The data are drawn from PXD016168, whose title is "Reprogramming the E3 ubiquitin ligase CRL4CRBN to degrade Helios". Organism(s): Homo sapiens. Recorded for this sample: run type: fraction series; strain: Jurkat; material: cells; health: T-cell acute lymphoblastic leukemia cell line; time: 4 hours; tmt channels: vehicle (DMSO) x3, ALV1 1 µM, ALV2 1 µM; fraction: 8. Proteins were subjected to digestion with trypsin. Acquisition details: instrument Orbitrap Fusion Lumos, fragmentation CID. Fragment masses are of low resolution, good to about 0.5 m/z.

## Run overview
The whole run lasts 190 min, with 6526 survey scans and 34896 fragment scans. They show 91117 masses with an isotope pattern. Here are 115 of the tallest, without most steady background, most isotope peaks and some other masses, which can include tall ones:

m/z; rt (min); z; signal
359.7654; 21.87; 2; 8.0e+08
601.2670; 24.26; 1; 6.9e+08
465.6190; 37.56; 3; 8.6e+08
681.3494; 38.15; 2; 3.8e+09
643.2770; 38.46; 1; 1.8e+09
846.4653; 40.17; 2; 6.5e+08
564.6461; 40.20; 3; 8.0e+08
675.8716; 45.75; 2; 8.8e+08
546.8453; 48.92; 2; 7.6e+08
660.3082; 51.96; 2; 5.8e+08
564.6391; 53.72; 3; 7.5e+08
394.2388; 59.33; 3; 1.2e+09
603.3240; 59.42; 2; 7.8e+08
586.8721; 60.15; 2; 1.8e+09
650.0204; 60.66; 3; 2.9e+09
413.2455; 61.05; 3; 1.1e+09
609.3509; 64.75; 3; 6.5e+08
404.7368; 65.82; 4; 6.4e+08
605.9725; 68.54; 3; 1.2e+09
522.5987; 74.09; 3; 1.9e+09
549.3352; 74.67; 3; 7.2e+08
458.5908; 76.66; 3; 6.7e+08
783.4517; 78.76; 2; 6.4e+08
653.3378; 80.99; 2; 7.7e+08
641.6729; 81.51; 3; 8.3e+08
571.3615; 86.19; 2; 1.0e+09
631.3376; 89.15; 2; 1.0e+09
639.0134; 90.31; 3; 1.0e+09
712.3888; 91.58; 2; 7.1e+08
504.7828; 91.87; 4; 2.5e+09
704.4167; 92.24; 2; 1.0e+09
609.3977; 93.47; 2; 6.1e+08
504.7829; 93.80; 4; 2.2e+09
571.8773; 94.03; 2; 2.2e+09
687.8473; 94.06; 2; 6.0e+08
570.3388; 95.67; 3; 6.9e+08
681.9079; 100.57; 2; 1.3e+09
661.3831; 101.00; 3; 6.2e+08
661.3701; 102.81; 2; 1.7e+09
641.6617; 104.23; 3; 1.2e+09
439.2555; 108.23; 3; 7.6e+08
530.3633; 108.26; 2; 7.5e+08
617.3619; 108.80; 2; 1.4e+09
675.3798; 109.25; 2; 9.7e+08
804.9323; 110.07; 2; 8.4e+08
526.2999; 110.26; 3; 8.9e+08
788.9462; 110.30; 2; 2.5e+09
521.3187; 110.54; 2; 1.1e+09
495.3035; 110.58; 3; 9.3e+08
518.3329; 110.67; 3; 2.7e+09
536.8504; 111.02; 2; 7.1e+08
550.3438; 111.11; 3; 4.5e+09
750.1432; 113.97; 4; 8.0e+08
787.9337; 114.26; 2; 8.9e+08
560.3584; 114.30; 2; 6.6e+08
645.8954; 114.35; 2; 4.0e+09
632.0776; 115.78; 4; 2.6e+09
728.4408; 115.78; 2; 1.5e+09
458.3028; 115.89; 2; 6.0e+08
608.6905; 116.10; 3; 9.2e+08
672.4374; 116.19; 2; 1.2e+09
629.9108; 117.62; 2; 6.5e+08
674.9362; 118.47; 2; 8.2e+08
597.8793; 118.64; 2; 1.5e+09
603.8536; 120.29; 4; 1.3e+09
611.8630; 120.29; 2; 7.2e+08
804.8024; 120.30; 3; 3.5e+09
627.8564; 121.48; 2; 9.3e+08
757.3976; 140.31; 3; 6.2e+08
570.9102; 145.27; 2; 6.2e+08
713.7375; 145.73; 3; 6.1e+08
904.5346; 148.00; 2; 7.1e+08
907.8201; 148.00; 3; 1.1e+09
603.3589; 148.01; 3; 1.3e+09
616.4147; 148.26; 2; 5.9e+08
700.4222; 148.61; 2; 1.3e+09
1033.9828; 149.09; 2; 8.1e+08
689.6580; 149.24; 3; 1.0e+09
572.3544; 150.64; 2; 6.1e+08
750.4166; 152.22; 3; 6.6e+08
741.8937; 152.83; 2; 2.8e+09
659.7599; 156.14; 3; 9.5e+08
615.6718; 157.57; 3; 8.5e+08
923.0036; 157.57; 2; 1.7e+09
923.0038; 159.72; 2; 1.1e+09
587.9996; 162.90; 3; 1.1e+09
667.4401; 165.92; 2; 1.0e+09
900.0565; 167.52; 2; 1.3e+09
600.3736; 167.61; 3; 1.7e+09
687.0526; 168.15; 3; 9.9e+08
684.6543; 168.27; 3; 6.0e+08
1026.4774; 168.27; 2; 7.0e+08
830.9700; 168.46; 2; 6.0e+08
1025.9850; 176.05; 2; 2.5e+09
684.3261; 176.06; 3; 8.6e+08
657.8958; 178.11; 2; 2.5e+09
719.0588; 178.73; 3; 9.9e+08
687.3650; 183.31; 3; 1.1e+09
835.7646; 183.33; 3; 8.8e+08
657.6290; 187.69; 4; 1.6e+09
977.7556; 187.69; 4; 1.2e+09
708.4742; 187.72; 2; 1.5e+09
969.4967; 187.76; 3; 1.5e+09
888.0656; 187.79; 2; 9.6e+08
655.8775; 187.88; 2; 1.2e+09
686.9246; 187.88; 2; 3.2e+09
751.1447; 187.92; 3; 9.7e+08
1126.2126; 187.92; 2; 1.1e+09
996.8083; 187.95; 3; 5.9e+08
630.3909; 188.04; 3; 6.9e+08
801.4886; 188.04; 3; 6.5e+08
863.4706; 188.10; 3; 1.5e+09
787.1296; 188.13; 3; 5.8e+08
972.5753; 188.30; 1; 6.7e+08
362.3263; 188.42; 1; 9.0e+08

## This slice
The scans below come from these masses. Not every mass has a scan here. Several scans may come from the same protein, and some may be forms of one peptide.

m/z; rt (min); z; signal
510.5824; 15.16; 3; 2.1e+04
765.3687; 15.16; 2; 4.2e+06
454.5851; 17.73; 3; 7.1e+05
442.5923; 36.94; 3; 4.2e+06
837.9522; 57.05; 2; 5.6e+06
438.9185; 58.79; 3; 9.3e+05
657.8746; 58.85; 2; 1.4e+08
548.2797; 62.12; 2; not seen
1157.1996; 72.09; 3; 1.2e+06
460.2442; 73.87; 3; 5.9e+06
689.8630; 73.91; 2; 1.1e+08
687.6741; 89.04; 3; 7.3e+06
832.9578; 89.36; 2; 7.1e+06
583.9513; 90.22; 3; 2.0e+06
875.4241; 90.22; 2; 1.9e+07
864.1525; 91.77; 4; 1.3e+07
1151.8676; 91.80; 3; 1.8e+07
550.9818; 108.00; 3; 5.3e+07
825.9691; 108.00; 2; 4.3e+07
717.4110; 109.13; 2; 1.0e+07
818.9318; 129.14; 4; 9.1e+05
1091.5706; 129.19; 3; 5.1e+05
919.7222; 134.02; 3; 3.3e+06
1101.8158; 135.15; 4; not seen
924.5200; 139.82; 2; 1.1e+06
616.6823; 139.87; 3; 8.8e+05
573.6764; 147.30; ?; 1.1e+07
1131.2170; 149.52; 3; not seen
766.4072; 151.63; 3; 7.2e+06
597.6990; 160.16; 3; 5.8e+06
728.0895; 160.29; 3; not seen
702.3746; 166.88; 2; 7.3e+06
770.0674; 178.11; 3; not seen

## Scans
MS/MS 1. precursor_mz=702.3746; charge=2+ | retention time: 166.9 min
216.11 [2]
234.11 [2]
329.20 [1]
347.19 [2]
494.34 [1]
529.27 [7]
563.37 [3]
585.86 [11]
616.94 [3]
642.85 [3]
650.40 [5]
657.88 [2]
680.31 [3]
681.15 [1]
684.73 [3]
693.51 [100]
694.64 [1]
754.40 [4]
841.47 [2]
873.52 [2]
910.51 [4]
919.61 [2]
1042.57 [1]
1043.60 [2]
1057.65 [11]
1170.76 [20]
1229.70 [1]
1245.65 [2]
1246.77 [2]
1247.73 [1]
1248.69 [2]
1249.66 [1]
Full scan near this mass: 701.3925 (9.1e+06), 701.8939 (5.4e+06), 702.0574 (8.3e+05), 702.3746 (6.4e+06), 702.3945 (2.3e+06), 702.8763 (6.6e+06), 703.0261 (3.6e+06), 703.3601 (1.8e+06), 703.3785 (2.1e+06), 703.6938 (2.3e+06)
Ion assignments: 234.11 y_2, 347.19 y_3, 494.34 y_4, 754.40 y_6, 563.37 b_3, 650.40 b_4, 910.51 b_6, 1057.65 b_7, 1170.76 b_8, 693.51 p-H2O(2+)
Best candidate: [TMT6plex]-GYISPYFINT, firm, 99%

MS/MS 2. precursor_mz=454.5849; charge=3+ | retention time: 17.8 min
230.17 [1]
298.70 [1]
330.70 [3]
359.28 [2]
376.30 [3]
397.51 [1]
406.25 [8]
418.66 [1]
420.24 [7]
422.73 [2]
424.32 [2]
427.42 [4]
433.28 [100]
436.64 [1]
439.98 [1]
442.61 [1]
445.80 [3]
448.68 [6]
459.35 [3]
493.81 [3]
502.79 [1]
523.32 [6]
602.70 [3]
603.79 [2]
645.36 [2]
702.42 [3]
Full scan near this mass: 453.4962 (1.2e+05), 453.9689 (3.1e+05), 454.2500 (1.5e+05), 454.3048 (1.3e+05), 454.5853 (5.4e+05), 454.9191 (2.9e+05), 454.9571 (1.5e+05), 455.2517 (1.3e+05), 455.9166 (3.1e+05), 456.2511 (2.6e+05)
Ion assignments: 376.30 y_1, 523.32 y_2, 330.70 y_3(2+), 645.36 b_3, 702.42 b_4, 420.24 b_5(2+), 493.81 b_6(2+), 448.68 p-H2O(3+)
Best candidate: [TMT6plex]-TWQGHM[Oxidation]K[TMT6plex], firm, 99%

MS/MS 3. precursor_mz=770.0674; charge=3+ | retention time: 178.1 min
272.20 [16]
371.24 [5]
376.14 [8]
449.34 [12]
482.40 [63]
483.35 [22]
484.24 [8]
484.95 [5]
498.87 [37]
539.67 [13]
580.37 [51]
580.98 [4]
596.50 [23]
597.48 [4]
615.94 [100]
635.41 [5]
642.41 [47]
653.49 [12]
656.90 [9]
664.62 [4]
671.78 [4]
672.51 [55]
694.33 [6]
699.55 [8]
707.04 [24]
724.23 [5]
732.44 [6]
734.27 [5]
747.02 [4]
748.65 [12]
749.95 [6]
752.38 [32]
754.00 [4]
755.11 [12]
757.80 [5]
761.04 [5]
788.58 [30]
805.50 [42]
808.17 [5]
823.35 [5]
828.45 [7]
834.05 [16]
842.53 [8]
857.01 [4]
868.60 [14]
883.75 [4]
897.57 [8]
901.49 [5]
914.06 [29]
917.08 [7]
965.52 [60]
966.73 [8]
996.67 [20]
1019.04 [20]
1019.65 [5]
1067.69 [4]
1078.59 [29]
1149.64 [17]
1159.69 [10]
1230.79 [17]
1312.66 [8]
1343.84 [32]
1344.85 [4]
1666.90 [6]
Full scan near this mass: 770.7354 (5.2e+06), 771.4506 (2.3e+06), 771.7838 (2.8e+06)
Ion assignments: 272.20 y_2, 482.40 y_4, 642.41 y_5, 805.50 y_6, 965.52 y_7, 1078.59 y_8, 1149.64 y_9, 1312.66 y_10, 656.90 y_10(2+), 828.45 y_13(2+), 857.01 y_14(2+), 596.50 b_4, 653.49 b_5, 897.57 b_7, 449.34 b_7(2+), 996.67 b_8, 498.87 b_8(2+), 1159.69 b_9, 580.37 b_9(2+), 1230.79 b_10, 615.94 b_10(2+), 1343.84 b_11, 672.51 b_11(2+), 752.38 b_12(2+), 1666.90 b_13, 834.05 b_13(2+), 1019.04 b_16(2+), 1067.69 b_17(2+), 635.41 b_5-H2O, 732.44 b_6-H2O, 597.48 b_4 M+1, 1344.85 b_11 M+1
Best candidate: [TMT6plex]-GPVLGPM[Oxidation]VYAIC[Carbamidomethyl]YC[Carbamidomethyl]PLPR, firm, 99%

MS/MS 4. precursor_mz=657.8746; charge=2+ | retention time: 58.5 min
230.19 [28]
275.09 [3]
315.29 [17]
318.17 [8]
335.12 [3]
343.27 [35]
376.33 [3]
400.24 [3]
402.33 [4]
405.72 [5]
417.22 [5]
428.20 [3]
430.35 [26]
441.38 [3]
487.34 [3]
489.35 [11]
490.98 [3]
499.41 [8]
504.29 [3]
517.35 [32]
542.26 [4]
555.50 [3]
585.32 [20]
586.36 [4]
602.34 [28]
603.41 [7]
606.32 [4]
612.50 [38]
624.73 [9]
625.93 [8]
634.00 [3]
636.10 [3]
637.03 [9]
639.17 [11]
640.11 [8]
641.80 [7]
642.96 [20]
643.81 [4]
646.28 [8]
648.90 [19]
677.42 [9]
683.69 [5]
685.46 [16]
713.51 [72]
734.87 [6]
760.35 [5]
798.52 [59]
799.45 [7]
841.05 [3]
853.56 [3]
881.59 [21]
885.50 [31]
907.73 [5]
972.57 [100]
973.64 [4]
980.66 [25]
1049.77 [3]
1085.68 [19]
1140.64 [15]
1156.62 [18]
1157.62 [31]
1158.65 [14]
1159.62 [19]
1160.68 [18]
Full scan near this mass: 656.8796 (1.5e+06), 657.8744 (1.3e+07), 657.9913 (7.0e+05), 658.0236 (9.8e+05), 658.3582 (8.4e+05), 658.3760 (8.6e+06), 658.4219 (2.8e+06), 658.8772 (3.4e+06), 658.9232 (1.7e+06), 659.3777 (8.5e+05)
Ion assignments: 335.12 y_2, 602.34 y_5, 798.52 y_7, 885.50 y_8, 972.57 y_9, 343.27 b_1, 430.35 b_2, 517.35 b_3, 713.51 b_5, 881.59 b_7, 980.66 b_8, 1140.64 b_9, 318.17 y_2-NH3, 417.22 y_3-NH3, 487.34 y_4-H2O, 585.32 y_5-NH3, 499.41 b_3-H2O, 315.29 a_1, 402.33 a_2, 489.35 a_3, 685.46 a_5, 853.56 a_7, 648.90 p-H2O(2+), 603.41 y_5 M+1, 799.45 y_7 M+1, 973.64 y_9 M+1
Best candidate: [TMT6plex]-LSSPVPAVC[Carbamidomethyl]R, firm, 99%

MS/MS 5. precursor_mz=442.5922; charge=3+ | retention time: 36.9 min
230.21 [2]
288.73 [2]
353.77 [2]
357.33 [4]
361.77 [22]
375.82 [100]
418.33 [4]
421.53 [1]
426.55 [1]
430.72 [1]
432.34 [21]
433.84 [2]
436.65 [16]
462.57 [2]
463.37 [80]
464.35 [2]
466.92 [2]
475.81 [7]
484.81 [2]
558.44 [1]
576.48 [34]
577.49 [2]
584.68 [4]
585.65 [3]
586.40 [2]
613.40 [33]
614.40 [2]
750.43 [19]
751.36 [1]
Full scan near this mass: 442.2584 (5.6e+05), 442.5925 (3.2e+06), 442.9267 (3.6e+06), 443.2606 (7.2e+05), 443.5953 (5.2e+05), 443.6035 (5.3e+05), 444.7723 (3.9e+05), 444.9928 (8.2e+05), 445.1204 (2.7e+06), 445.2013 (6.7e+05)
Ion assignments: 463.37 y_2, 576.48 y_3, 288.73 y_3(2+), 357.33 y_4(2+), 613.40 b_3, 750.43 b_4, 375.82 b_4(2+), 475.81 b_6(2+), 432.34 b_2-H2O or b_5(2+), 436.65 p-H2O(3+), 464.35 y_2 M+1, 577.49 y_3 M+1, 614.40 b_3 M+1, 751.36 b_4 M+1
Best candidate: [TMT6plex]-YGYHISK[TMT6plex], firm, 98%

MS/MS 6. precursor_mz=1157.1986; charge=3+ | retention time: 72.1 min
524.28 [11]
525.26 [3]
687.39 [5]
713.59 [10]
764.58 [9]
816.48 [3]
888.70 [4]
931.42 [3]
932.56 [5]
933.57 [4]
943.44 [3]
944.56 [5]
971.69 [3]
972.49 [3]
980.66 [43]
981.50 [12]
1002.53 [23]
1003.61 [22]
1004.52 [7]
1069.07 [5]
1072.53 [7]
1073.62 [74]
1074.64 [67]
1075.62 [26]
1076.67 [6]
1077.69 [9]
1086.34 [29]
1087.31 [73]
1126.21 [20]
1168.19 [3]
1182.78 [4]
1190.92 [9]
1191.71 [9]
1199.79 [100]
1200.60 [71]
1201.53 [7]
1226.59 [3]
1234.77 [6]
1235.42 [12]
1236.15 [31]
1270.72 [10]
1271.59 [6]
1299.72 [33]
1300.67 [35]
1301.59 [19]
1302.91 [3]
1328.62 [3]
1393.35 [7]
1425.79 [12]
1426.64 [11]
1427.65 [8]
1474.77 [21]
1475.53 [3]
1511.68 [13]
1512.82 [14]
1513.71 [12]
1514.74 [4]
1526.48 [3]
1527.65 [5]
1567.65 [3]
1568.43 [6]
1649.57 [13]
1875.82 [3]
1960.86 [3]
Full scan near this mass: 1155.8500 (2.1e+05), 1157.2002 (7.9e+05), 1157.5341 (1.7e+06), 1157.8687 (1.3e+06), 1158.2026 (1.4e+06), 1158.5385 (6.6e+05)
Ion assignments: 524.28 y_3, 687.39 y_4, 943.44 y_6, 1200.60 y_8, 1328.62 y_9, 1425.79 y_10, 713.59 y_10(2+), 1086.34 y_17(2+), 1234.77 y_20(2+), 1002.53 b_7, 1073.62 b_8, 1299.72 b_10, 1511.68 b_12, 1568.43 y_26-H2O(2+), 525.26 y_3 M+1, 1201.53 y_8 M+1, 1426.64 y_10 M+1, 1512.82 b_12 M+1
Best candidate: [TMT6plex]-STEQQQAAPEPDPSTM[Oxidation]TPQEQQQYWYR, good, 90%

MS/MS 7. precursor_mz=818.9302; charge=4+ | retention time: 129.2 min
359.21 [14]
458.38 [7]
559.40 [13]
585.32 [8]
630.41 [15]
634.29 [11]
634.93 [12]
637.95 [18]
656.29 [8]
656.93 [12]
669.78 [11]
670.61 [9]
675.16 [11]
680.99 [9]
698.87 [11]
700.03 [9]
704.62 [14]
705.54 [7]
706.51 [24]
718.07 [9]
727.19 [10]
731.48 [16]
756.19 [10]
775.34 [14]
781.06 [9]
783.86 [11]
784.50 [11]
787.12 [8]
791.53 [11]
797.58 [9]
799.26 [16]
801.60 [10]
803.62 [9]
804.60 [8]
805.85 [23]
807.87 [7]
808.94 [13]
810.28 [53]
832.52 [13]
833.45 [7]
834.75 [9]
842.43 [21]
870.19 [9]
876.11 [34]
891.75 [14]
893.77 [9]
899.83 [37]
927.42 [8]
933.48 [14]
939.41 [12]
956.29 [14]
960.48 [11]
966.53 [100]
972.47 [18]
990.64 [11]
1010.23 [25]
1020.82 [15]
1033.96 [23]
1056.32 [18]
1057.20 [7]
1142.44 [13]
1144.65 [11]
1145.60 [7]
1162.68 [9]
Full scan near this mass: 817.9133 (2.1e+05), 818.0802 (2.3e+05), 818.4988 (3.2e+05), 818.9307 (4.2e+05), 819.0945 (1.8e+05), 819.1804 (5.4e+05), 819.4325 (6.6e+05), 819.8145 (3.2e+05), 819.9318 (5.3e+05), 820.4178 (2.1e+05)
Ion assignments: 359.21 y_3, 458.38 y_4, 559.40 y_5, 630.41 y_6, 731.48 y_7, 832.52 y_8, 933.48 y_9, 990.64 y_10, 1162.68 y_12, 803.62 y_16(2+), 727.19 b_12(2+), 834.75 b_14(2+), 891.75 b_15(2+), 956.29 b_16(2+), 1020.82 b_17(2+), 1056.32 b_18(2+), 1144.65 y_12-H2O, 833.45 y_8 M+1
Best candidate: NIGAK[TMT6plex]LVQDVANNTNEEAGDGTTTATVLAR, firm, 99%

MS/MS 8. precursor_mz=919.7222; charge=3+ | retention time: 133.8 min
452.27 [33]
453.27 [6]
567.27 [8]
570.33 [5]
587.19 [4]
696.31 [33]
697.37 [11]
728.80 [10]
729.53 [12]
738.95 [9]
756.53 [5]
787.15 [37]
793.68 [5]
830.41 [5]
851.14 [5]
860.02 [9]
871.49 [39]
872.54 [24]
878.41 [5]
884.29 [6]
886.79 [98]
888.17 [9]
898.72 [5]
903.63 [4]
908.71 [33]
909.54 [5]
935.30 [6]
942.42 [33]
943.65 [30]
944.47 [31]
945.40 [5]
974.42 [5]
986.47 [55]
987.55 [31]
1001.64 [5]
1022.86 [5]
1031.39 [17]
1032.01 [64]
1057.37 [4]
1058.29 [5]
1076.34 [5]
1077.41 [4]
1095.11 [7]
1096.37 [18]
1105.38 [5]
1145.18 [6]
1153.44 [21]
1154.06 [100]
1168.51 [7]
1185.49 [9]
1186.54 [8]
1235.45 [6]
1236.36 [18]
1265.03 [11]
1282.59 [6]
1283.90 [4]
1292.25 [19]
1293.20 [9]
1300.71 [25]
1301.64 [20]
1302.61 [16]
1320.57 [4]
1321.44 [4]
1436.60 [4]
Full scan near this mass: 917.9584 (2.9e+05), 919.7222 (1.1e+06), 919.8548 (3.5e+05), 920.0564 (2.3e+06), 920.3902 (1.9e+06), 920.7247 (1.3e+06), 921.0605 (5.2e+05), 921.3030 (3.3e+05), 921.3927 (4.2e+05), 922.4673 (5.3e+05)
Ion assignments: 452.27 y_3, 567.27 y_4, 696.31 y_5, 942.42 y_7, 1057.37 y_8, 1185.49 y_9, 728.80 y_11(2+), 886.79 y_13(2+), 1001.64 y_15(2+), 1236.36 y_18(2+), 570.33 b_3, 756.53 b_4, 871.49 b_5, 986.47 b_6, 729.53 b_9(2+), 787.15 b_10(2+), 851.14 b_11(2+), 908.71 b_12(2+), 1031.39 b_14(2+), 1096.37 b_15(2+), 1153.44 b_16(2+), 1292.25 b_18(2+), 1168.51 y_9-NH3, 453.27 y_3 M+1, 697.37 y_5 M+1, 872.54 b_5 M+1, 987.55 b_6 M+1, 1186.54 y_9 M+1
Best candidate: [TMT6plex]-GPWWDDWERDQDMDEDYNR, firm, 99%

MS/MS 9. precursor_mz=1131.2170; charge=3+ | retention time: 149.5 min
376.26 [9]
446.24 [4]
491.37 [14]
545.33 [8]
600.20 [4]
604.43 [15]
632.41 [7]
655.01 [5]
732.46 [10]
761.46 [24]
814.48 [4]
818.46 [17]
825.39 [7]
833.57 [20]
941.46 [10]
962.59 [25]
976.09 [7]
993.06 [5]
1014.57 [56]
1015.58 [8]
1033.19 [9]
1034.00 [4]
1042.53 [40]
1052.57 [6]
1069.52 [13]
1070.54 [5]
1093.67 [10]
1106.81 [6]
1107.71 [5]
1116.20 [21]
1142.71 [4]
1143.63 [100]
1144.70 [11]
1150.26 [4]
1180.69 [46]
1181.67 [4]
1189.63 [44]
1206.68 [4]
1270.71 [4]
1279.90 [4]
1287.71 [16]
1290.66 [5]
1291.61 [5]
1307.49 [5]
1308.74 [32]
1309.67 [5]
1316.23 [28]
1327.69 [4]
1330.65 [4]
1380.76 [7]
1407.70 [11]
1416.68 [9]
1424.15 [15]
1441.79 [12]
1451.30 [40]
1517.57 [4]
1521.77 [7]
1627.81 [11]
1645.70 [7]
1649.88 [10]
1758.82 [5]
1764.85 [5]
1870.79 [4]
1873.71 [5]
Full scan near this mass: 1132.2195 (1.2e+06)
Ion assignments: 376.26 y_1, 491.37 y_2, 604.43 y_3, 732.46 y_4, 833.57 y_5, 962.59 y_6, 1093.67 y_7, 1180.69 y_8, 1308.74 y_9, 655.01 y_9(2+), 1407.70 y_10, 1521.77 y_11, 1649.88 y_12, 825.39 y_12(2+), 1764.85 y_13, 976.09 y_14(2+), 1033.19 y_15(2+), 1189.63 y_18(2+), 1287.71 y_20(2+), 1316.23 y_21(2+), 1380.76 y_22(2+), 1424.15 y_23(2+), 446.24 b_2, 545.33 b_3, 632.41 b_4, 761.46 b_5, 818.46 b_6, 1014.57 b_8, 1143.63 b_9, 1327.69 b_11, 1441.79 b_12, 1627.81 b_13, 814.48 b_13(2+), 1870.79 b_15, 993.06 b_16(2+), 1042.53 b_17(2+), 1106.81 b_18(2+), 1150.26 b_19(2+), 1330.65 b_22(2+), 1451.30 b_24(2+), 1290.66 y_9-H2O, 1291.61 y_9-NH3, 1116.20 y_17-H2O(2+), 1206.68 b_20-H2O(2+), 1015.58 b_8 M+1, 1144.70 b_9 M+1, 1181.67 y_8 M+1
Best candidate: [TMT6plex]-SEVSEGPVEPSNWDQNVQSMETQIDK[TMT6plex], firm, 99%

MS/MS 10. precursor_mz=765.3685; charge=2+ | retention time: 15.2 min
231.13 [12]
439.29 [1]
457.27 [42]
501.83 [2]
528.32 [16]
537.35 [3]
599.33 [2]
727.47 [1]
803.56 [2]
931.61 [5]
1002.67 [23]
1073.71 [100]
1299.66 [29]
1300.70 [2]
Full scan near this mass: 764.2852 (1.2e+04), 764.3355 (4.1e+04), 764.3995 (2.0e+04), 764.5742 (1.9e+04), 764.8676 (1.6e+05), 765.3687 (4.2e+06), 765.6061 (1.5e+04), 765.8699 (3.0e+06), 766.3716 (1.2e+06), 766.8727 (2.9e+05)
Against scan 6, this peptide measures about 1939.85 Da lighter. Shared peaks include that scan's b_7, b_8 and b_10.
Ion assignments: 231.13 y_2, 457.27 y_4, 528.32 y_5, 599.33 y_6, 727.47 y_7, 803.56 b_5, 931.61 b_6, 1002.67 b_7, 501.83 b_7(2+), 1073.71 b_8, 537.35 b_8(2+), 1299.66 b_10, 439.29 y_4-H2O, 1300.70 b_10 M+1
Best candidate: [TMT6plex]-STEQQQAAPEPD, good, 90%

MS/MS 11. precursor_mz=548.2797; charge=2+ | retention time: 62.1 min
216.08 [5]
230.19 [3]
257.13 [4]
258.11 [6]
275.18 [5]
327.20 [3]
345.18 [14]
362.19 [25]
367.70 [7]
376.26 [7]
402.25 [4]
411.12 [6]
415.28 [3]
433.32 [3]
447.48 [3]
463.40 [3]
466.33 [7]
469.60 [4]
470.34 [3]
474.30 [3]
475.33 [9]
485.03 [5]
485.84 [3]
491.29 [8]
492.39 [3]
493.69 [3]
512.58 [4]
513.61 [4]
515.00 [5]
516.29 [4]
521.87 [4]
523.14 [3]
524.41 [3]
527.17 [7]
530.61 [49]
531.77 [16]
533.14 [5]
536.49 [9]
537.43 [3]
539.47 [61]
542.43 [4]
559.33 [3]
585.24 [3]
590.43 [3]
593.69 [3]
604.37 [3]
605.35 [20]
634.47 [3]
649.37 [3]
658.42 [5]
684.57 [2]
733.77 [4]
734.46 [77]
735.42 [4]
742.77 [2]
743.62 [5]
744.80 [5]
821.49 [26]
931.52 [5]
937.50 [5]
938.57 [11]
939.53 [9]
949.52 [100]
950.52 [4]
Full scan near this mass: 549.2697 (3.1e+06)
Ion assignments: 275.18 y_2, 362.19 y_3, 491.29 y_4, 604.37 y_5, 605.35 b_3, 734.46 b_4, 821.49 b_5, 949.52 b_6, 257.13 y_2-H2O, 258.11 y_2-NH3, 475.33 b_2-NH3, 931.52 b_6-H2O, 345.18 b_1 or y_3-NH3, 539.47 p-H2O(2+), 735.42 b_4 M+1, 950.52 b_6 M+1
Best candidate: [TMT6plex]-DFLESQQ, firm, 99%

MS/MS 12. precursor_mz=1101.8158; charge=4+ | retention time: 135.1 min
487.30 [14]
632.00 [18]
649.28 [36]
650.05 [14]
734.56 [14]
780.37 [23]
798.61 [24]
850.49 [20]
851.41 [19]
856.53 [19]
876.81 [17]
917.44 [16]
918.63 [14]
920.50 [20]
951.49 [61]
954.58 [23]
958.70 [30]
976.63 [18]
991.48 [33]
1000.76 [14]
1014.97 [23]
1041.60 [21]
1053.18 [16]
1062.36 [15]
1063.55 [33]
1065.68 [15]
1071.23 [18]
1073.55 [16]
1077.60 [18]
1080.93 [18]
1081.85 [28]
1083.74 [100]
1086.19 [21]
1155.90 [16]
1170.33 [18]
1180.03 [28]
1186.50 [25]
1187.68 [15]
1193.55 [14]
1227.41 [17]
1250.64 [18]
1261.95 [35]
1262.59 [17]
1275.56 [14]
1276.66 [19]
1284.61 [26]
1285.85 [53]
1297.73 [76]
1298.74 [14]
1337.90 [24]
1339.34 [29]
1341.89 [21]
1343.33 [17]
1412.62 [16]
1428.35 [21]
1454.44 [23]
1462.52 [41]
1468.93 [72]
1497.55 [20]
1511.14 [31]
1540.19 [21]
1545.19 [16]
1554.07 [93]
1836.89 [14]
Ion assignments: 976.63 y_6, 1063.55 y_7, 1297.73 y_9, 649.28 y_9(2+), 734.56 y_11(2+), 1227.41 y_18(2+), 1284.61 y_19(2+), 1341.89 y_20(2+), 1081.85 y_26(3+), 920.50 b_8, 991.48 b_9, 1262.59 b_12, 632.00 b_12(2+), 1836.89 b_18, 1285.85 b_22(2+), 1412.62 b_25(2+), 1468.93 b_26(2+), 1497.55 b_27(2+), 1554.07 b_28(2+), 1186.50 b_32(3+), 1276.66 b_22-H2O(2+) or y_33(3+), 1298.74 y_9 M+1
Best candidate: [TMT6plex]-TGGMEGGTAVATSSLTADNDFK[TMT6plex]PVGIGLPHSENNQDK[TMT6plex] isolated at M+1, fair, 75%; alternatively [TMT6plex]-TGGMEGGTAVATSSLTADN[Deamidated]DFK[TMT6plex]PVGIGLPHSENNQDK[TMT6plex], speculative, 20%
Either deamidation, or the instrument picked a heavier isotope.

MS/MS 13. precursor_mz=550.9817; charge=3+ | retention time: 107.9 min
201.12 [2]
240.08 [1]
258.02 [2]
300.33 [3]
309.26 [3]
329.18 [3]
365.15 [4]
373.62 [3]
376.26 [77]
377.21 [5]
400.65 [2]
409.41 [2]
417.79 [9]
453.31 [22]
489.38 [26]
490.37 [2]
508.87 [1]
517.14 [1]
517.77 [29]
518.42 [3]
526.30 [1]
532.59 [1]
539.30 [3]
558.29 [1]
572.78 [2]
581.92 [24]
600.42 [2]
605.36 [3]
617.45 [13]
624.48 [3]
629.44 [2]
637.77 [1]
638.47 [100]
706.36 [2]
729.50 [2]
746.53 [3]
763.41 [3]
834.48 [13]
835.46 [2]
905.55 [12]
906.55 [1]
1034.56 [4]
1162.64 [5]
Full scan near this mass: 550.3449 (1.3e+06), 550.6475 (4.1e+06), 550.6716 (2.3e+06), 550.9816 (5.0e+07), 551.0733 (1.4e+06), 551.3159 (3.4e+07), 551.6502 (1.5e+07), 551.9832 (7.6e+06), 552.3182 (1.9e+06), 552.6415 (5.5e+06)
Ion assignments: 376.26 y_1, 489.38 y_2, 617.45 y_3, 309.26 y_3(2+), 746.53 y_4, 605.36 b_3, 706.36 b_4, 763.41 b_5, 834.48 b_6, 417.79 b_6(2+), 905.55 b_7, 453.31 b_7(2+), 1034.56 b_8, 517.77 b_8(2+), 1162.64 b_9, 581.92 b_9(2+), 638.47 b_10(2+), 572.78 b_9-H2O(2+), 629.44 b_10-H2O(2+), 377.21 y_1 M+1, 490.37 y_2 M+1, 835.46 b_6 M+1, 906.55 b_7 M+1
Best candidate: [TMT6plex]-PFMTGAAEQIK[TMT6plex], good, 95%

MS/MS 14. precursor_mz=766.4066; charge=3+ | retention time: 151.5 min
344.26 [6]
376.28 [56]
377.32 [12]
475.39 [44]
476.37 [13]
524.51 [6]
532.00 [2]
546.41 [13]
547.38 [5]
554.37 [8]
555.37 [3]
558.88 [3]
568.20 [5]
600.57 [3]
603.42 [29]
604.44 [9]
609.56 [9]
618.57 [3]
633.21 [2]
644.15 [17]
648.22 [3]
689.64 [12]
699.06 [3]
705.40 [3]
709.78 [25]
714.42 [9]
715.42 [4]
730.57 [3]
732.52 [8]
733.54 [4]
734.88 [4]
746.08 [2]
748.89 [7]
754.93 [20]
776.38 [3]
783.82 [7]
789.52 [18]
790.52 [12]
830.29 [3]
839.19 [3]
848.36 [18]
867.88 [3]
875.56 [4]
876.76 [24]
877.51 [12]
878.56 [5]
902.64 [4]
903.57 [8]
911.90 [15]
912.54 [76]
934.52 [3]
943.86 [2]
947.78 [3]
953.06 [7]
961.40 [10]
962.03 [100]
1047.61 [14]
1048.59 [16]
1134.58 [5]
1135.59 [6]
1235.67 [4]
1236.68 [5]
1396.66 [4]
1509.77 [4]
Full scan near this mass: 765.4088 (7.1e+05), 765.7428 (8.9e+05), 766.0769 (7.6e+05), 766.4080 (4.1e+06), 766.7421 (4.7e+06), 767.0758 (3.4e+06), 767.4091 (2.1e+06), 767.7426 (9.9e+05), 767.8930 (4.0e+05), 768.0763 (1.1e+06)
Ion assignments: 376.28 y_1, 475.39 y_2, 546.41 y_3, 603.42 y_4, 732.52 y_5, 789.52 y_6, 902.64 y_7, 532.00 y_8(2+), 344.26 b_1, 554.37 b_3, 714.42 b_4, 934.52 b_6, 1047.61 b_7, 1134.58 b_8, 1235.67 b_9, 618.57 b_9(2+), 754.93 b_11(2+), 848.36 b_13(2+), 876.76 b_14(2+), 911.90 b_15(2+), 961.40 b_16(2+), 558.88 b_8-H2O(2+), 609.56 b_9-H2O(2+), 689.64 b_10-H2O(2+), 746.08 b_11-H2O(2+), 377.32 y_1 M+1, 476.37 y_2 M+1, 547.38 y_3 M+1, 555.37 b_3 M+1, 604.44 y_4 M+1, 733.54 y_5 M+1
Best candidate: [TMT6plex]-NPLC[Carbamidomethyl]YGLSTC[Carbamidomethyl]LGEGAVK[TMT6plex], firm, 99%

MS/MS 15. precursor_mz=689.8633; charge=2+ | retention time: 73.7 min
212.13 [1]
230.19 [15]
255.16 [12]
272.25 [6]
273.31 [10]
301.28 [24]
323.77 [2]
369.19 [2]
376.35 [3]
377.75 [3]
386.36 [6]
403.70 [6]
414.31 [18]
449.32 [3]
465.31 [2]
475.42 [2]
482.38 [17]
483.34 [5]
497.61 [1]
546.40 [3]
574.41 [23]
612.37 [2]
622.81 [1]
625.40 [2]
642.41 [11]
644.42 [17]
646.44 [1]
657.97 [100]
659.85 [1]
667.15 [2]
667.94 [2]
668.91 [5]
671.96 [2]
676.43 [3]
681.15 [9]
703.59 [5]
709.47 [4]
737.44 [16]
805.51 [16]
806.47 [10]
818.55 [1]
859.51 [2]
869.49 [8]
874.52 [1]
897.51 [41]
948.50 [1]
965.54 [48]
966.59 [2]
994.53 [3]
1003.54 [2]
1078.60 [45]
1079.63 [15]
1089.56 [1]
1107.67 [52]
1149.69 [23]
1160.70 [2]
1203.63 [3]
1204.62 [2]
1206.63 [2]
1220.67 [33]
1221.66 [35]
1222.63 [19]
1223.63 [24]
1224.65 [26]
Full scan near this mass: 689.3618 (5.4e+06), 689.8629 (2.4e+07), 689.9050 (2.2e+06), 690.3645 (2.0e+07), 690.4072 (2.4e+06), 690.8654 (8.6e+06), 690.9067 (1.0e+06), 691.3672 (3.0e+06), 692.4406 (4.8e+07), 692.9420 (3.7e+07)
Compared with scan 3, the neutral mass is about 929.47 Da lighter. Shared peaks include that scan's y_2, y_4, y_5, y_6, y_7 and y_8. Moved by the same mass: scan 3's b_10 to 301.28 (b_1 here), b_11 to 414.31 (b_2 here), b_13 to 737.44 (b_4 here).
Ion assignments: 272.25 y_2, 482.38 y_4, 642.41 y_5, 805.51 y_6, 965.54 y_7, 1078.60 y_8, 301.28 b_1, 414.31 b_2, 574.41 b_3, 737.44 b_4, 897.51 b_5, 994.53 b_6, 1107.67 b_7, 255.16 y_2-NH3, 465.31 y_4-NH3, 625.40 y_5-NH3, 273.31 a_1, 386.36 a_2, 546.40 a_3, 709.47 a_4, 869.49 a_5, 681.15 p-H2O(2+), 806.47 y_6 M+1, 1079.63 y_8 M+1
Best candidate: [TMT6plex]-AIC[Carbamidomethyl]YC[Carbamidomethyl]PLPR, firm, 99%

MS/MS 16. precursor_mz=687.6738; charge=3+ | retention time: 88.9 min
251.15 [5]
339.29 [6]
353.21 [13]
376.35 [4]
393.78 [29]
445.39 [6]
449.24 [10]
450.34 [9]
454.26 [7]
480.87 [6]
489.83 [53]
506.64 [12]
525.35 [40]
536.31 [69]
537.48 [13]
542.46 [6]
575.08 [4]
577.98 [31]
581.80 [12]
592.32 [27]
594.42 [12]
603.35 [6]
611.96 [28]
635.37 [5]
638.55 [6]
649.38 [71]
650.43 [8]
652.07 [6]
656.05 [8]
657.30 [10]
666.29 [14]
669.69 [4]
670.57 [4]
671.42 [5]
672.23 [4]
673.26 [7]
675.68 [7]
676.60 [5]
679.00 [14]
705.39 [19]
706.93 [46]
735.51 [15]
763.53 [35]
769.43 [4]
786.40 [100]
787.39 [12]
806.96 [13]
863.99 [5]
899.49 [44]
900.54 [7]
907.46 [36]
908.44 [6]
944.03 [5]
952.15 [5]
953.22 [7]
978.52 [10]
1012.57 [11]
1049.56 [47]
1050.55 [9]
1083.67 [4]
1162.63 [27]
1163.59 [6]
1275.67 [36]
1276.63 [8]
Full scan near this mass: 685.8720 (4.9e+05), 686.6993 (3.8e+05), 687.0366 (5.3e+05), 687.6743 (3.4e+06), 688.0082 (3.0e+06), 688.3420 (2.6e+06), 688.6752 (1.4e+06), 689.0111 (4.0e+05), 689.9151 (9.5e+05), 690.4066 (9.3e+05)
Ion assignments: 449.24 y_3, 536.31 y_4, 649.38 y_5, 786.40 y_6, 393.78 y_6(2+), 899.49 y_7, 1012.57 y_8, 506.64 y_8(2+), 1083.67 y_9, 542.46 y_9(2+), 577.98 y_10(2+), 635.37 y_11(2+), 679.00 y_12(2+), 735.51 y_13(2+), 592.32 b_3, 705.39 b_4, 353.21 b_4(2+), 907.46 b_6, 978.52 b_7, 489.83 b_7(2+), 1049.56 b_8, 525.35 b_8(2+), 1162.63 b_9, 581.80 b_9(2+), 1275.67 b_10, 638.55 b_10(2+), 706.93 b_11(2+), 763.53 b_12(2+), 806.96 b_13(2+), 944.03 b_15(2+), 769.43 y_6-NH3, 537.48 y_4 M+1, 650.43 y_5 M+1, 787.39 y_6 M+1, 900.54 y_7 M+1, 908.44 b_6 M+1, 1050.55 b_8 M+1, 1163.59 b_9 M+1, 1276.63 b_10 M+1
Best candidate: [TMT6plex]-SC[Carbamidomethyl]DISDAALLHLSNC[Carbamidomethyl]R, firm, 99%

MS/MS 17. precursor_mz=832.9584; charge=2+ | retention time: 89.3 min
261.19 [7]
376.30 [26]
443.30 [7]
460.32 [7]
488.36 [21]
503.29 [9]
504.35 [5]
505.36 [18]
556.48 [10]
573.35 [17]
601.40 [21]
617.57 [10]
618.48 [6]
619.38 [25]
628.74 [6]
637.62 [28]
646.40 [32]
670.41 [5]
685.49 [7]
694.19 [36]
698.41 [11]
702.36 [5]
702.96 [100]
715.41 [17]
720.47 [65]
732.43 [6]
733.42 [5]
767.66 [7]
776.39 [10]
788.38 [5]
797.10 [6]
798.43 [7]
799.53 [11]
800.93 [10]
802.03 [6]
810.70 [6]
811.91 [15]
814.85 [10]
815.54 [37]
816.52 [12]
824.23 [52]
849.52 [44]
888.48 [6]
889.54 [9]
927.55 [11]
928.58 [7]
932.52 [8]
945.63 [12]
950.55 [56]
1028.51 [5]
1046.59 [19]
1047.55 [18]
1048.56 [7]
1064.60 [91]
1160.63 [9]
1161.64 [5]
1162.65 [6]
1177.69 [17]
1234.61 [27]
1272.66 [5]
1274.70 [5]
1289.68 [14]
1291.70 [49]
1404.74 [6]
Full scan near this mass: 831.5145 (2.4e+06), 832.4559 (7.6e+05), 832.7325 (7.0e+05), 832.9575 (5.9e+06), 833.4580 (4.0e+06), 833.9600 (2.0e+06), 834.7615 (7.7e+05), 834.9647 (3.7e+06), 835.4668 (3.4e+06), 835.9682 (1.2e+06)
Ion assignments: no ion series assigned
Best candidate: unidentified

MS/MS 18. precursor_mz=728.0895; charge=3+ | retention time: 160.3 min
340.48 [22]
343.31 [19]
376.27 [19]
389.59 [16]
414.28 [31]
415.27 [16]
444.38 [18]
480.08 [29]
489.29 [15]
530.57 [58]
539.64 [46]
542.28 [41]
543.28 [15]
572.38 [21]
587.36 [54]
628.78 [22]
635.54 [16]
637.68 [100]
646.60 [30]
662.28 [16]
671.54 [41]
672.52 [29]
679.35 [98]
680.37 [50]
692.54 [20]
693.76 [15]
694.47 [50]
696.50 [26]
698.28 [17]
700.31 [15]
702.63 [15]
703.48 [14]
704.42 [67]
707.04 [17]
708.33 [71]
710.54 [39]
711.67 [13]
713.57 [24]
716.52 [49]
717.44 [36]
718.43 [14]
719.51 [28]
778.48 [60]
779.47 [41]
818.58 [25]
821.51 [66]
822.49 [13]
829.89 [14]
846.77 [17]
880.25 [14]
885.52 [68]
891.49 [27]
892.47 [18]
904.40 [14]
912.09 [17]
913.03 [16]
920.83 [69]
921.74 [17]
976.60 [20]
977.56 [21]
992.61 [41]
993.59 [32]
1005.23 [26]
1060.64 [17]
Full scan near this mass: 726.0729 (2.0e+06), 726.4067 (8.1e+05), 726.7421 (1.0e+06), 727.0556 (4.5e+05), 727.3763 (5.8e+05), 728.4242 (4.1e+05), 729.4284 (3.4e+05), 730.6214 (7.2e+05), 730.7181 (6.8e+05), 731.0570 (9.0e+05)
Ion assignments: 343.31 y_3, 414.28 y_4, 542.28 y_5, 679.35 y_6, 778.48 y_7, 891.49 y_8, 992.61 y_9, 572.38 b_3, 671.54 b_4, 818.58 b_5, 976.60 b_7, 646.60 b_10(2+), 920.83 b_15(2+), 1060.64 b_8-NH3, 543.28 y_5 M+1, 680.37 y_6 M+1, 892.47 y_8 M+1, 993.59 y_9 M+1
Best candidate: [TMT6plex]-QTLVFSATLTLVHQAPAR, firm, 99%

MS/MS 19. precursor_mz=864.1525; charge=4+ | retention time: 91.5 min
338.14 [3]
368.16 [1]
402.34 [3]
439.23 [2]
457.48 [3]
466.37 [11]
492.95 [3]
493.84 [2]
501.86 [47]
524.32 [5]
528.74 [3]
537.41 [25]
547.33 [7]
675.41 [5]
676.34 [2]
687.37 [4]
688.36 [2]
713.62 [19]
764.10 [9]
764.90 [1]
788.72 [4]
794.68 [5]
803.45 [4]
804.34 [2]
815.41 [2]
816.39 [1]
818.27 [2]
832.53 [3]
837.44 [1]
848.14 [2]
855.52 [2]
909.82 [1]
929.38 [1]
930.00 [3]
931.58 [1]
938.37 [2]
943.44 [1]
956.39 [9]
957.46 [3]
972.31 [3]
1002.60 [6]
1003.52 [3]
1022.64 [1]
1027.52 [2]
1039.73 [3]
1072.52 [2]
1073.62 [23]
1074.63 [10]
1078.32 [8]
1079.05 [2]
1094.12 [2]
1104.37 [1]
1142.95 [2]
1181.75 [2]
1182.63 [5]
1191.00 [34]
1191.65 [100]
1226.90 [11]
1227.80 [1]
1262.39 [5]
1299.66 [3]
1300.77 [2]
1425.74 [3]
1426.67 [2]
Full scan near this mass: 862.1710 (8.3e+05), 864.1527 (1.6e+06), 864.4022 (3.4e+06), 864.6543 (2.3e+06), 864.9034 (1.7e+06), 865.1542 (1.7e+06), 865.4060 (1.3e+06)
Relative to scan 6, this peptide measures about 15.99 Da lighter. Shared peaks include that scan's b_7, b_8, b_10, y_3, y_4, y_10 and y_10(2+). Shifted by that mass, divided by the ion's charge: that scan's y_17(2+) to 1078.32, y_20(2+) to 1226.90.
Ion assignments: 338.14 y_2, 524.32 y_3, 687.37 y_4, 815.41 y_5, 1425.74 y_10, 713.62 y_10(2+), 764.10 y_11(2+), 1078.32 y_17(2+), 1191.00 y_19(2+), 1226.90 y_20(2+), 1262.39 y_21(2+), 547.33 b_3, 675.41 b_4, 803.45 b_5, 466.37 b_6(2+), 1002.60 b_7, 501.86 b_7(2+), 1073.62 b_8, 537.41 b_8(2+), 1299.66 b_10, 676.34 b_4 M+1, 688.36 y_4 M+1, 804.34 b_5 M+1, 1003.52 b_7 M+1, 1074.63 b_8 M+1, 1300.77 b_10 M+1, 1426.67 y_10 M+1
Best candidate: [TMT6plex]-STEQQQAAPEPDPSTMTPQEQQQYWYR, firm, 99%

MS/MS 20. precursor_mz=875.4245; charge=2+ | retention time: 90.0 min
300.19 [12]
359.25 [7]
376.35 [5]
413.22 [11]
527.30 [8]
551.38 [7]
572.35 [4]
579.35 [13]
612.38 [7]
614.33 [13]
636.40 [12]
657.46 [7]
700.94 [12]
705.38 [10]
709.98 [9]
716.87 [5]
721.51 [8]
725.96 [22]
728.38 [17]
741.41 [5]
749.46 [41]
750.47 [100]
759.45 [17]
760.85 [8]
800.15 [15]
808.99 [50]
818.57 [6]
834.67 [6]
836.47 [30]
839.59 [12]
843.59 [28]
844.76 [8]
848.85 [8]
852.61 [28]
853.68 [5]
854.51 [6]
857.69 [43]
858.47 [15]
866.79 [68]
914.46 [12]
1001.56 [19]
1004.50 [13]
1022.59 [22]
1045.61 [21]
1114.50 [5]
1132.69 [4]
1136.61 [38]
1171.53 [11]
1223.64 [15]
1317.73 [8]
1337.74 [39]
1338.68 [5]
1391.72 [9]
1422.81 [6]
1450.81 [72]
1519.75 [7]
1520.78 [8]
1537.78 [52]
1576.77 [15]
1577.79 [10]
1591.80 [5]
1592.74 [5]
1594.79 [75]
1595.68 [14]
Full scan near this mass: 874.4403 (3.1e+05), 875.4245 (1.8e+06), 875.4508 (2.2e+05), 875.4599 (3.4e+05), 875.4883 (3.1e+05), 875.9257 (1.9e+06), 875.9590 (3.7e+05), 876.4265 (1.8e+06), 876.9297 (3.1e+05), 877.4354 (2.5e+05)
Ion assignments: 300.19 y_3, 413.22 y_4, 527.30 y_5, 614.33 y_6, 728.38 y_7, 914.46 y_8, 1001.56 y_9, 1114.50 y_10, 1171.53 y_11, 1391.72 y_13, 359.25 b_1, 579.35 b_3, 636.40 b_4, 749.46 b_5, 836.47 b_6, 1022.59 b_7, 1136.61 b_8, 1223.64 b_9, 1337.74 b_10, 1450.81 b_11, 1537.78 b_12, 1594.79 b_13, 1317.73 y_12-NH3, 818.57 b_6-H2O, 1004.50 b_7-H2O, 1519.75 b_12-H2O, 1520.78 b_12-NH3, 1576.77 b_13-H2O, 551.38 a_3, 721.51 a_5, 1422.81 a_11, 866.79 p-H2O(2+), 1338.68 b_10 M+1, 1595.68 b_13 M+1
Best candidate: [TMT6plex]-EGYGLSWNSNLSGH, firm, 99%

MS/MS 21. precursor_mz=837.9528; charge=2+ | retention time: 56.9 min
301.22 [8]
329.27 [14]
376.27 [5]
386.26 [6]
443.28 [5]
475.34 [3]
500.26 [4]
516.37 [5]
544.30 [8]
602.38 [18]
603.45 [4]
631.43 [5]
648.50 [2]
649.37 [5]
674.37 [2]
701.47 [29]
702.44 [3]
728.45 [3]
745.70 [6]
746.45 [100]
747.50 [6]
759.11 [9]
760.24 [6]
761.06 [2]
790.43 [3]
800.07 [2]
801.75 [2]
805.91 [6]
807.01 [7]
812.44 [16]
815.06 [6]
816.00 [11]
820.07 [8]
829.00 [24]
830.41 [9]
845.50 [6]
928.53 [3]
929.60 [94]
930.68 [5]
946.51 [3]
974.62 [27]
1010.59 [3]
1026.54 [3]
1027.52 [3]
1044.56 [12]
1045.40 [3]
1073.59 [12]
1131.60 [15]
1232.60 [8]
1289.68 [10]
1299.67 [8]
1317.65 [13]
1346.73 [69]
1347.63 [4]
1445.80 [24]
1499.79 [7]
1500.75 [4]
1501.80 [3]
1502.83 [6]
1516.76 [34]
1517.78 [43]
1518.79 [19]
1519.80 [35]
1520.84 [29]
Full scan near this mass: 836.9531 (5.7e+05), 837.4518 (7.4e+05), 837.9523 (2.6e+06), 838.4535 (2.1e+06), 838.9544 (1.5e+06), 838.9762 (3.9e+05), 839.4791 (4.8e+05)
Ion assignments: 376.27 y_1, 602.38 y_3, 701.47 y_4, 830.41 y_5, 929.60 y_6, 1044.56 y_7, 1131.60 y_8, 1232.60 y_9, 1289.68 y_10, 1346.73 y_11, 329.27 b_1, 386.26 b_2, 443.28 b_3, 544.30 b_4, 631.43 b_5, 746.45 b_6, 845.50 b_7, 974.62 b_8, 1073.59 b_9, 1299.67 b_11, 812.44 y_5-H2O, 1026.54 y_7-H2O, 1027.52 y_7-NH3, 728.45 b_6-H2O, 301.22 a_1, 516.37 a_4, 946.51 a_8, 829.00 p-H2O(2+), 702.44 y_4 M+1, 747.50 b_6 M+1, 930.68 y_6 M+1, 1045.40 y_7 M+1, 1347.63 y_11 M+1
Best candidate: [TMT6plex]-VGGTSDVEVN[Ammonia-loss]EK[TMT6plex], fair, 75%; alternatively something else, speculative, 25%

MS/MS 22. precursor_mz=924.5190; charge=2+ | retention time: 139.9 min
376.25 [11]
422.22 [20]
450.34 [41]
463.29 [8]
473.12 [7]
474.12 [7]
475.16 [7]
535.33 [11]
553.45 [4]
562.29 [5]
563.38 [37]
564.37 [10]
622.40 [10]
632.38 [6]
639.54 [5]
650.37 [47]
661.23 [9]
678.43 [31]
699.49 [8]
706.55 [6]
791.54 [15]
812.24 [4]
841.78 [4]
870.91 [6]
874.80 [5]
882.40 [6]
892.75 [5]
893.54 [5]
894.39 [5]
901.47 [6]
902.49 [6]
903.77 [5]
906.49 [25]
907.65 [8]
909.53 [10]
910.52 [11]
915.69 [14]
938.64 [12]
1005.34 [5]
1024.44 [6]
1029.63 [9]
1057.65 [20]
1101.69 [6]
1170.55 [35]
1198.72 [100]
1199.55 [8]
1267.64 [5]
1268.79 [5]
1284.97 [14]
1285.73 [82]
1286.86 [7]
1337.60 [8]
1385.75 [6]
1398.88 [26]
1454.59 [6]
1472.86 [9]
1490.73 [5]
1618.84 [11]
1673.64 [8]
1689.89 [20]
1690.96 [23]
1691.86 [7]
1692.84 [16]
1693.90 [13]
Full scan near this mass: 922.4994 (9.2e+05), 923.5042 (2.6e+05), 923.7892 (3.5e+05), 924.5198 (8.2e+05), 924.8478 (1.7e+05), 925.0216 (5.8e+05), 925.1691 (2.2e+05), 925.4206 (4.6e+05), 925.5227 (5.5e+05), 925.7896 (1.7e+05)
Relative to scan 1, the neutral mass is about 444.29 Da heavier. Shared peaks include scan 1's b_3, b_4, b_6, b_7 and b_8. Shifted by that mass: scan 1's y_2 to 678.43 (y_4 here), y_3 to 791.54 (y_5 here), y_4 to 938.64 (y_6 here), y_6 to 1198.72 (y_8 here).
Ion assignments: 376.25 y_1, 463.29 y_2, 564.37 y_3, 678.43 y_4, 791.54 y_5, 938.64 y_6, 1101.69 y_7, 1198.72 y_8, 1285.73 y_9, 1398.88 y_10, 450.34 b_2, 563.38 b_3, 650.37 b_4, 910.52 b_6, 1057.65 b_7, 1170.55 b_8, 1385.75 b_10, 1472.86 b_11, 632.38 b_4-H2O, 422.22 a_2, 535.33 a_3, 622.40 a_4, 1029.63 a_7, 915.69 p-H2O(2+), 1199.55 y_8 M+1, 1286.86 y_9 M+1
Best candidate: [TMT6plex]-GYISPYFINTSK[TMT6plex], firm, 99%

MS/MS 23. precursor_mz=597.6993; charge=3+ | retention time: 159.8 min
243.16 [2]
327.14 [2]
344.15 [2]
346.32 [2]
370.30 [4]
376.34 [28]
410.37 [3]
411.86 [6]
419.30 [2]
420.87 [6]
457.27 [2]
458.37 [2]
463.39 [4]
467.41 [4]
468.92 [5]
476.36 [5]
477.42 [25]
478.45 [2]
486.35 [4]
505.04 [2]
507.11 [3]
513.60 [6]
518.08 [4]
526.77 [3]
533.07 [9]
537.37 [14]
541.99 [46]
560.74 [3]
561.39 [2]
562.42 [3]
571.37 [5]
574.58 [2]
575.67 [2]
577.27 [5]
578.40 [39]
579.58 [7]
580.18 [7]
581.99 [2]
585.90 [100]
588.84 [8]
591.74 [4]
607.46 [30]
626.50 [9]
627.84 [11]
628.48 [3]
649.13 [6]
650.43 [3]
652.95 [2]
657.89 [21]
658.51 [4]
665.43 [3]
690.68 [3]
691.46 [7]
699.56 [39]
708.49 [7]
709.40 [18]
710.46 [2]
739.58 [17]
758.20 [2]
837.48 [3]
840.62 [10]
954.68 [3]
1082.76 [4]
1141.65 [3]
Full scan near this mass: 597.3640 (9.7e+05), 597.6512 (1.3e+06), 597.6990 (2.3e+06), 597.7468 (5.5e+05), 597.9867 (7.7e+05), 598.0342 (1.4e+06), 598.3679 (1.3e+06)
Ion assignments: 376.34 y_1, 477.42 y_2, 578.40 y_3, 709.40 y_4, 837.48 y_5, 476.36 y_6(2+), 526.77 y_7(2+), 626.50 b_4, 739.58 b_5, 840.62 b_6, 420.87 b_6(2+), 954.68 b_7, 1082.76 b_8, 541.99 b_8(2+), 607.46 b_9(2+), 657.89 b_10(2+), 708.49 b_11(2+), 561.39 y_3-NH3, 691.46 y_4-H2O, 411.86 b_6-H2O(2+), 533.07 b_8-H2O(2+), 699.56 b_11-H2O(2+), 478.45 y_2 M+1, 579.58 y_3 M+1, 710.46 y_4 M+1
Best candidate: [TMT6plex]-LAVILTNQMTTK[TMT6plex], firm, 99%

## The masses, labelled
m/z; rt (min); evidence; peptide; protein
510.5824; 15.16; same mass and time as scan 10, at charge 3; [TMT6plex]-STEQQQAAPEPD; YLPM1
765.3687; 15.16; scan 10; [TMT6plex]-STEQQQAAPEPD; YLPM1
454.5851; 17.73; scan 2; [TMT6plex]-TWQGHM[Oxidation]K[TMT6plex]; YLPM1
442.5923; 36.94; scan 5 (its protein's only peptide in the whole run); [TMT6plex]-YGYHISK[TMT6plex]; PGM2L1 (rests on one peptide)
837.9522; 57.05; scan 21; [TMT6plex]-VGGTSDVEVN[Ammonia-loss]EK[TMT6plex] (uncertain); HSPD1, if the peptide is right
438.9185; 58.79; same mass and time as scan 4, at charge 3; [TMT6plex]-LSSPVPAVC[Carbamidomethyl]R; RNASEH2A
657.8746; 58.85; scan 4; [TMT6plex]-LSSPVPAVC[Carbamidomethyl]R; RNASEH2A
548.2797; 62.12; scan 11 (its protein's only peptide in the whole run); [TMT6plex]-DFLESQQ; COCH (rests on one peptide)
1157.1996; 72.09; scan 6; [TMT6plex]-STEQQQAAPEPDPSTM[Oxidation]TPQEQQQYWYR; YLPM1
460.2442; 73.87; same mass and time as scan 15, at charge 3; [TMT6plex]-AIC[Carbamidomethyl]YC[Carbamidomethyl]PLPR; RNASEH2A
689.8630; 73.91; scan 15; [TMT6plex]-AIC[Carbamidomethyl]YC[Carbamidomethyl]PLPR; RNASEH2A
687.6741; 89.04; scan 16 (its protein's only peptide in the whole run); [TMT6plex]-SC[Carbamidomethyl]DISDAALLHLSNC[Carbamidomethyl]R; AMN1 (rests on one peptide)
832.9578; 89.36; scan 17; unassigned; -
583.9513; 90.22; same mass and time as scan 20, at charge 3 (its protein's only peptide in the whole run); [TMT6plex]-EGYGLSWNSNLSGH; RBBP7 (rests on one peptide)
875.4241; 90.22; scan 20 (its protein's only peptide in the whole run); [TMT6plex]-EGYGLSWNSNLSGH; RBBP7 (rests on one peptide)
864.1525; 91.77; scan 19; [TMT6plex]-STEQQQAAPEPDPSTMTPQEQQQYWYR; YLPM1
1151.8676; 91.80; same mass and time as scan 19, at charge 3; [TMT6plex]-STEQQQAAPEPDPSTMTPQEQQQYWYR; YLPM1
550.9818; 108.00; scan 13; [TMT6plex]-PFMTGAAEQIK[TMT6plex]; TPT1 (or a close relative)
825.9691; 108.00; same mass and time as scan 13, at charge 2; [TMT6plex]-PFMTGAAEQIK[TMT6plex]; TPT1 (or a close relative)
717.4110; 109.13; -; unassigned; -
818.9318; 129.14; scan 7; NIGAK[TMT6plex]LVQDVANNTNEEAGDGTTTATVLAR; HSPD1
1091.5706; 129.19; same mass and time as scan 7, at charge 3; NIGAK[TMT6plex]LVQDVANNTNEEAGDGTTTATVLAR; HSPD1
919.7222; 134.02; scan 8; [TMT6plex]-GPWWDDWERDQDMDEDYNR; YLPM1
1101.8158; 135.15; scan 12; [TMT6plex]-TGGMEGGTAVATSSLTADNDFK[TMT6plex]PVGIGLPHSENNQDK[TMT6plex] isolated at M+1 (uncertain); YLPM1
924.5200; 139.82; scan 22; [TMT6plex]-GYISPYFINTSK[TMT6plex]; HSPD1
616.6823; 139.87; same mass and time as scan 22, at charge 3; [TMT6plex]-GYISPYFINTSK[TMT6plex]; HSPD1
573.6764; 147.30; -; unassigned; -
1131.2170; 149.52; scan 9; [TMT6plex]-SEVSEGPVEPSNWDQNVQSMETQIDK[TMT6plex]; YLPM1
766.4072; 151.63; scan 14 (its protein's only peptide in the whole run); [TMT6plex]-NPLC[Carbamidomethyl]YGLSTC[Carbamidomethyl]LGEGAVK[TMT6plex]; C15orf39 (rests on one peptide)
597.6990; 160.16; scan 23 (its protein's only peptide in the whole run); [TMT6plex]-LAVILTNQMTTK[TMT6plex]; RAD51C (rests on one peptide)
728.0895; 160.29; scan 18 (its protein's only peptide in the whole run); [TMT6plex]-QTLVFSATLTLVHQAPAR; DDX24 (rests on one peptide)
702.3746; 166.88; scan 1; [TMT6plex]-GYISPYFINT; HSPD1
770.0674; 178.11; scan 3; [TMT6plex]-GPVLGPM[Oxidation]VYAIC[Carbamidomethyl]YC[Carbamidomethyl]PLPR; RNASEH2A

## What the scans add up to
- Scans 1, 7 and 22: 3 peptides of 60 kDa heat shock protein, mitochondrial (HSPD1, P10809). These scans cover residues 92-121 and 222-233 of its 573 residues. Scan 21 may belong here too.
- Scans 2, 6, 8, 9, 10, 12 and 19: 6 peptides of YLP motif-containing protein 1 (YLPM1, P49750). These scans cover residues 273-299, 484-490, 912-937, 962-998 and 1262-1280 of its 2146 residues.
- Scans 3, 4 and 15: 3 peptides of Ribonuclease H2 subunit A (RNASEH2A, O75792). These scans cover residues 16-25 and 39-56 of its 299 residues.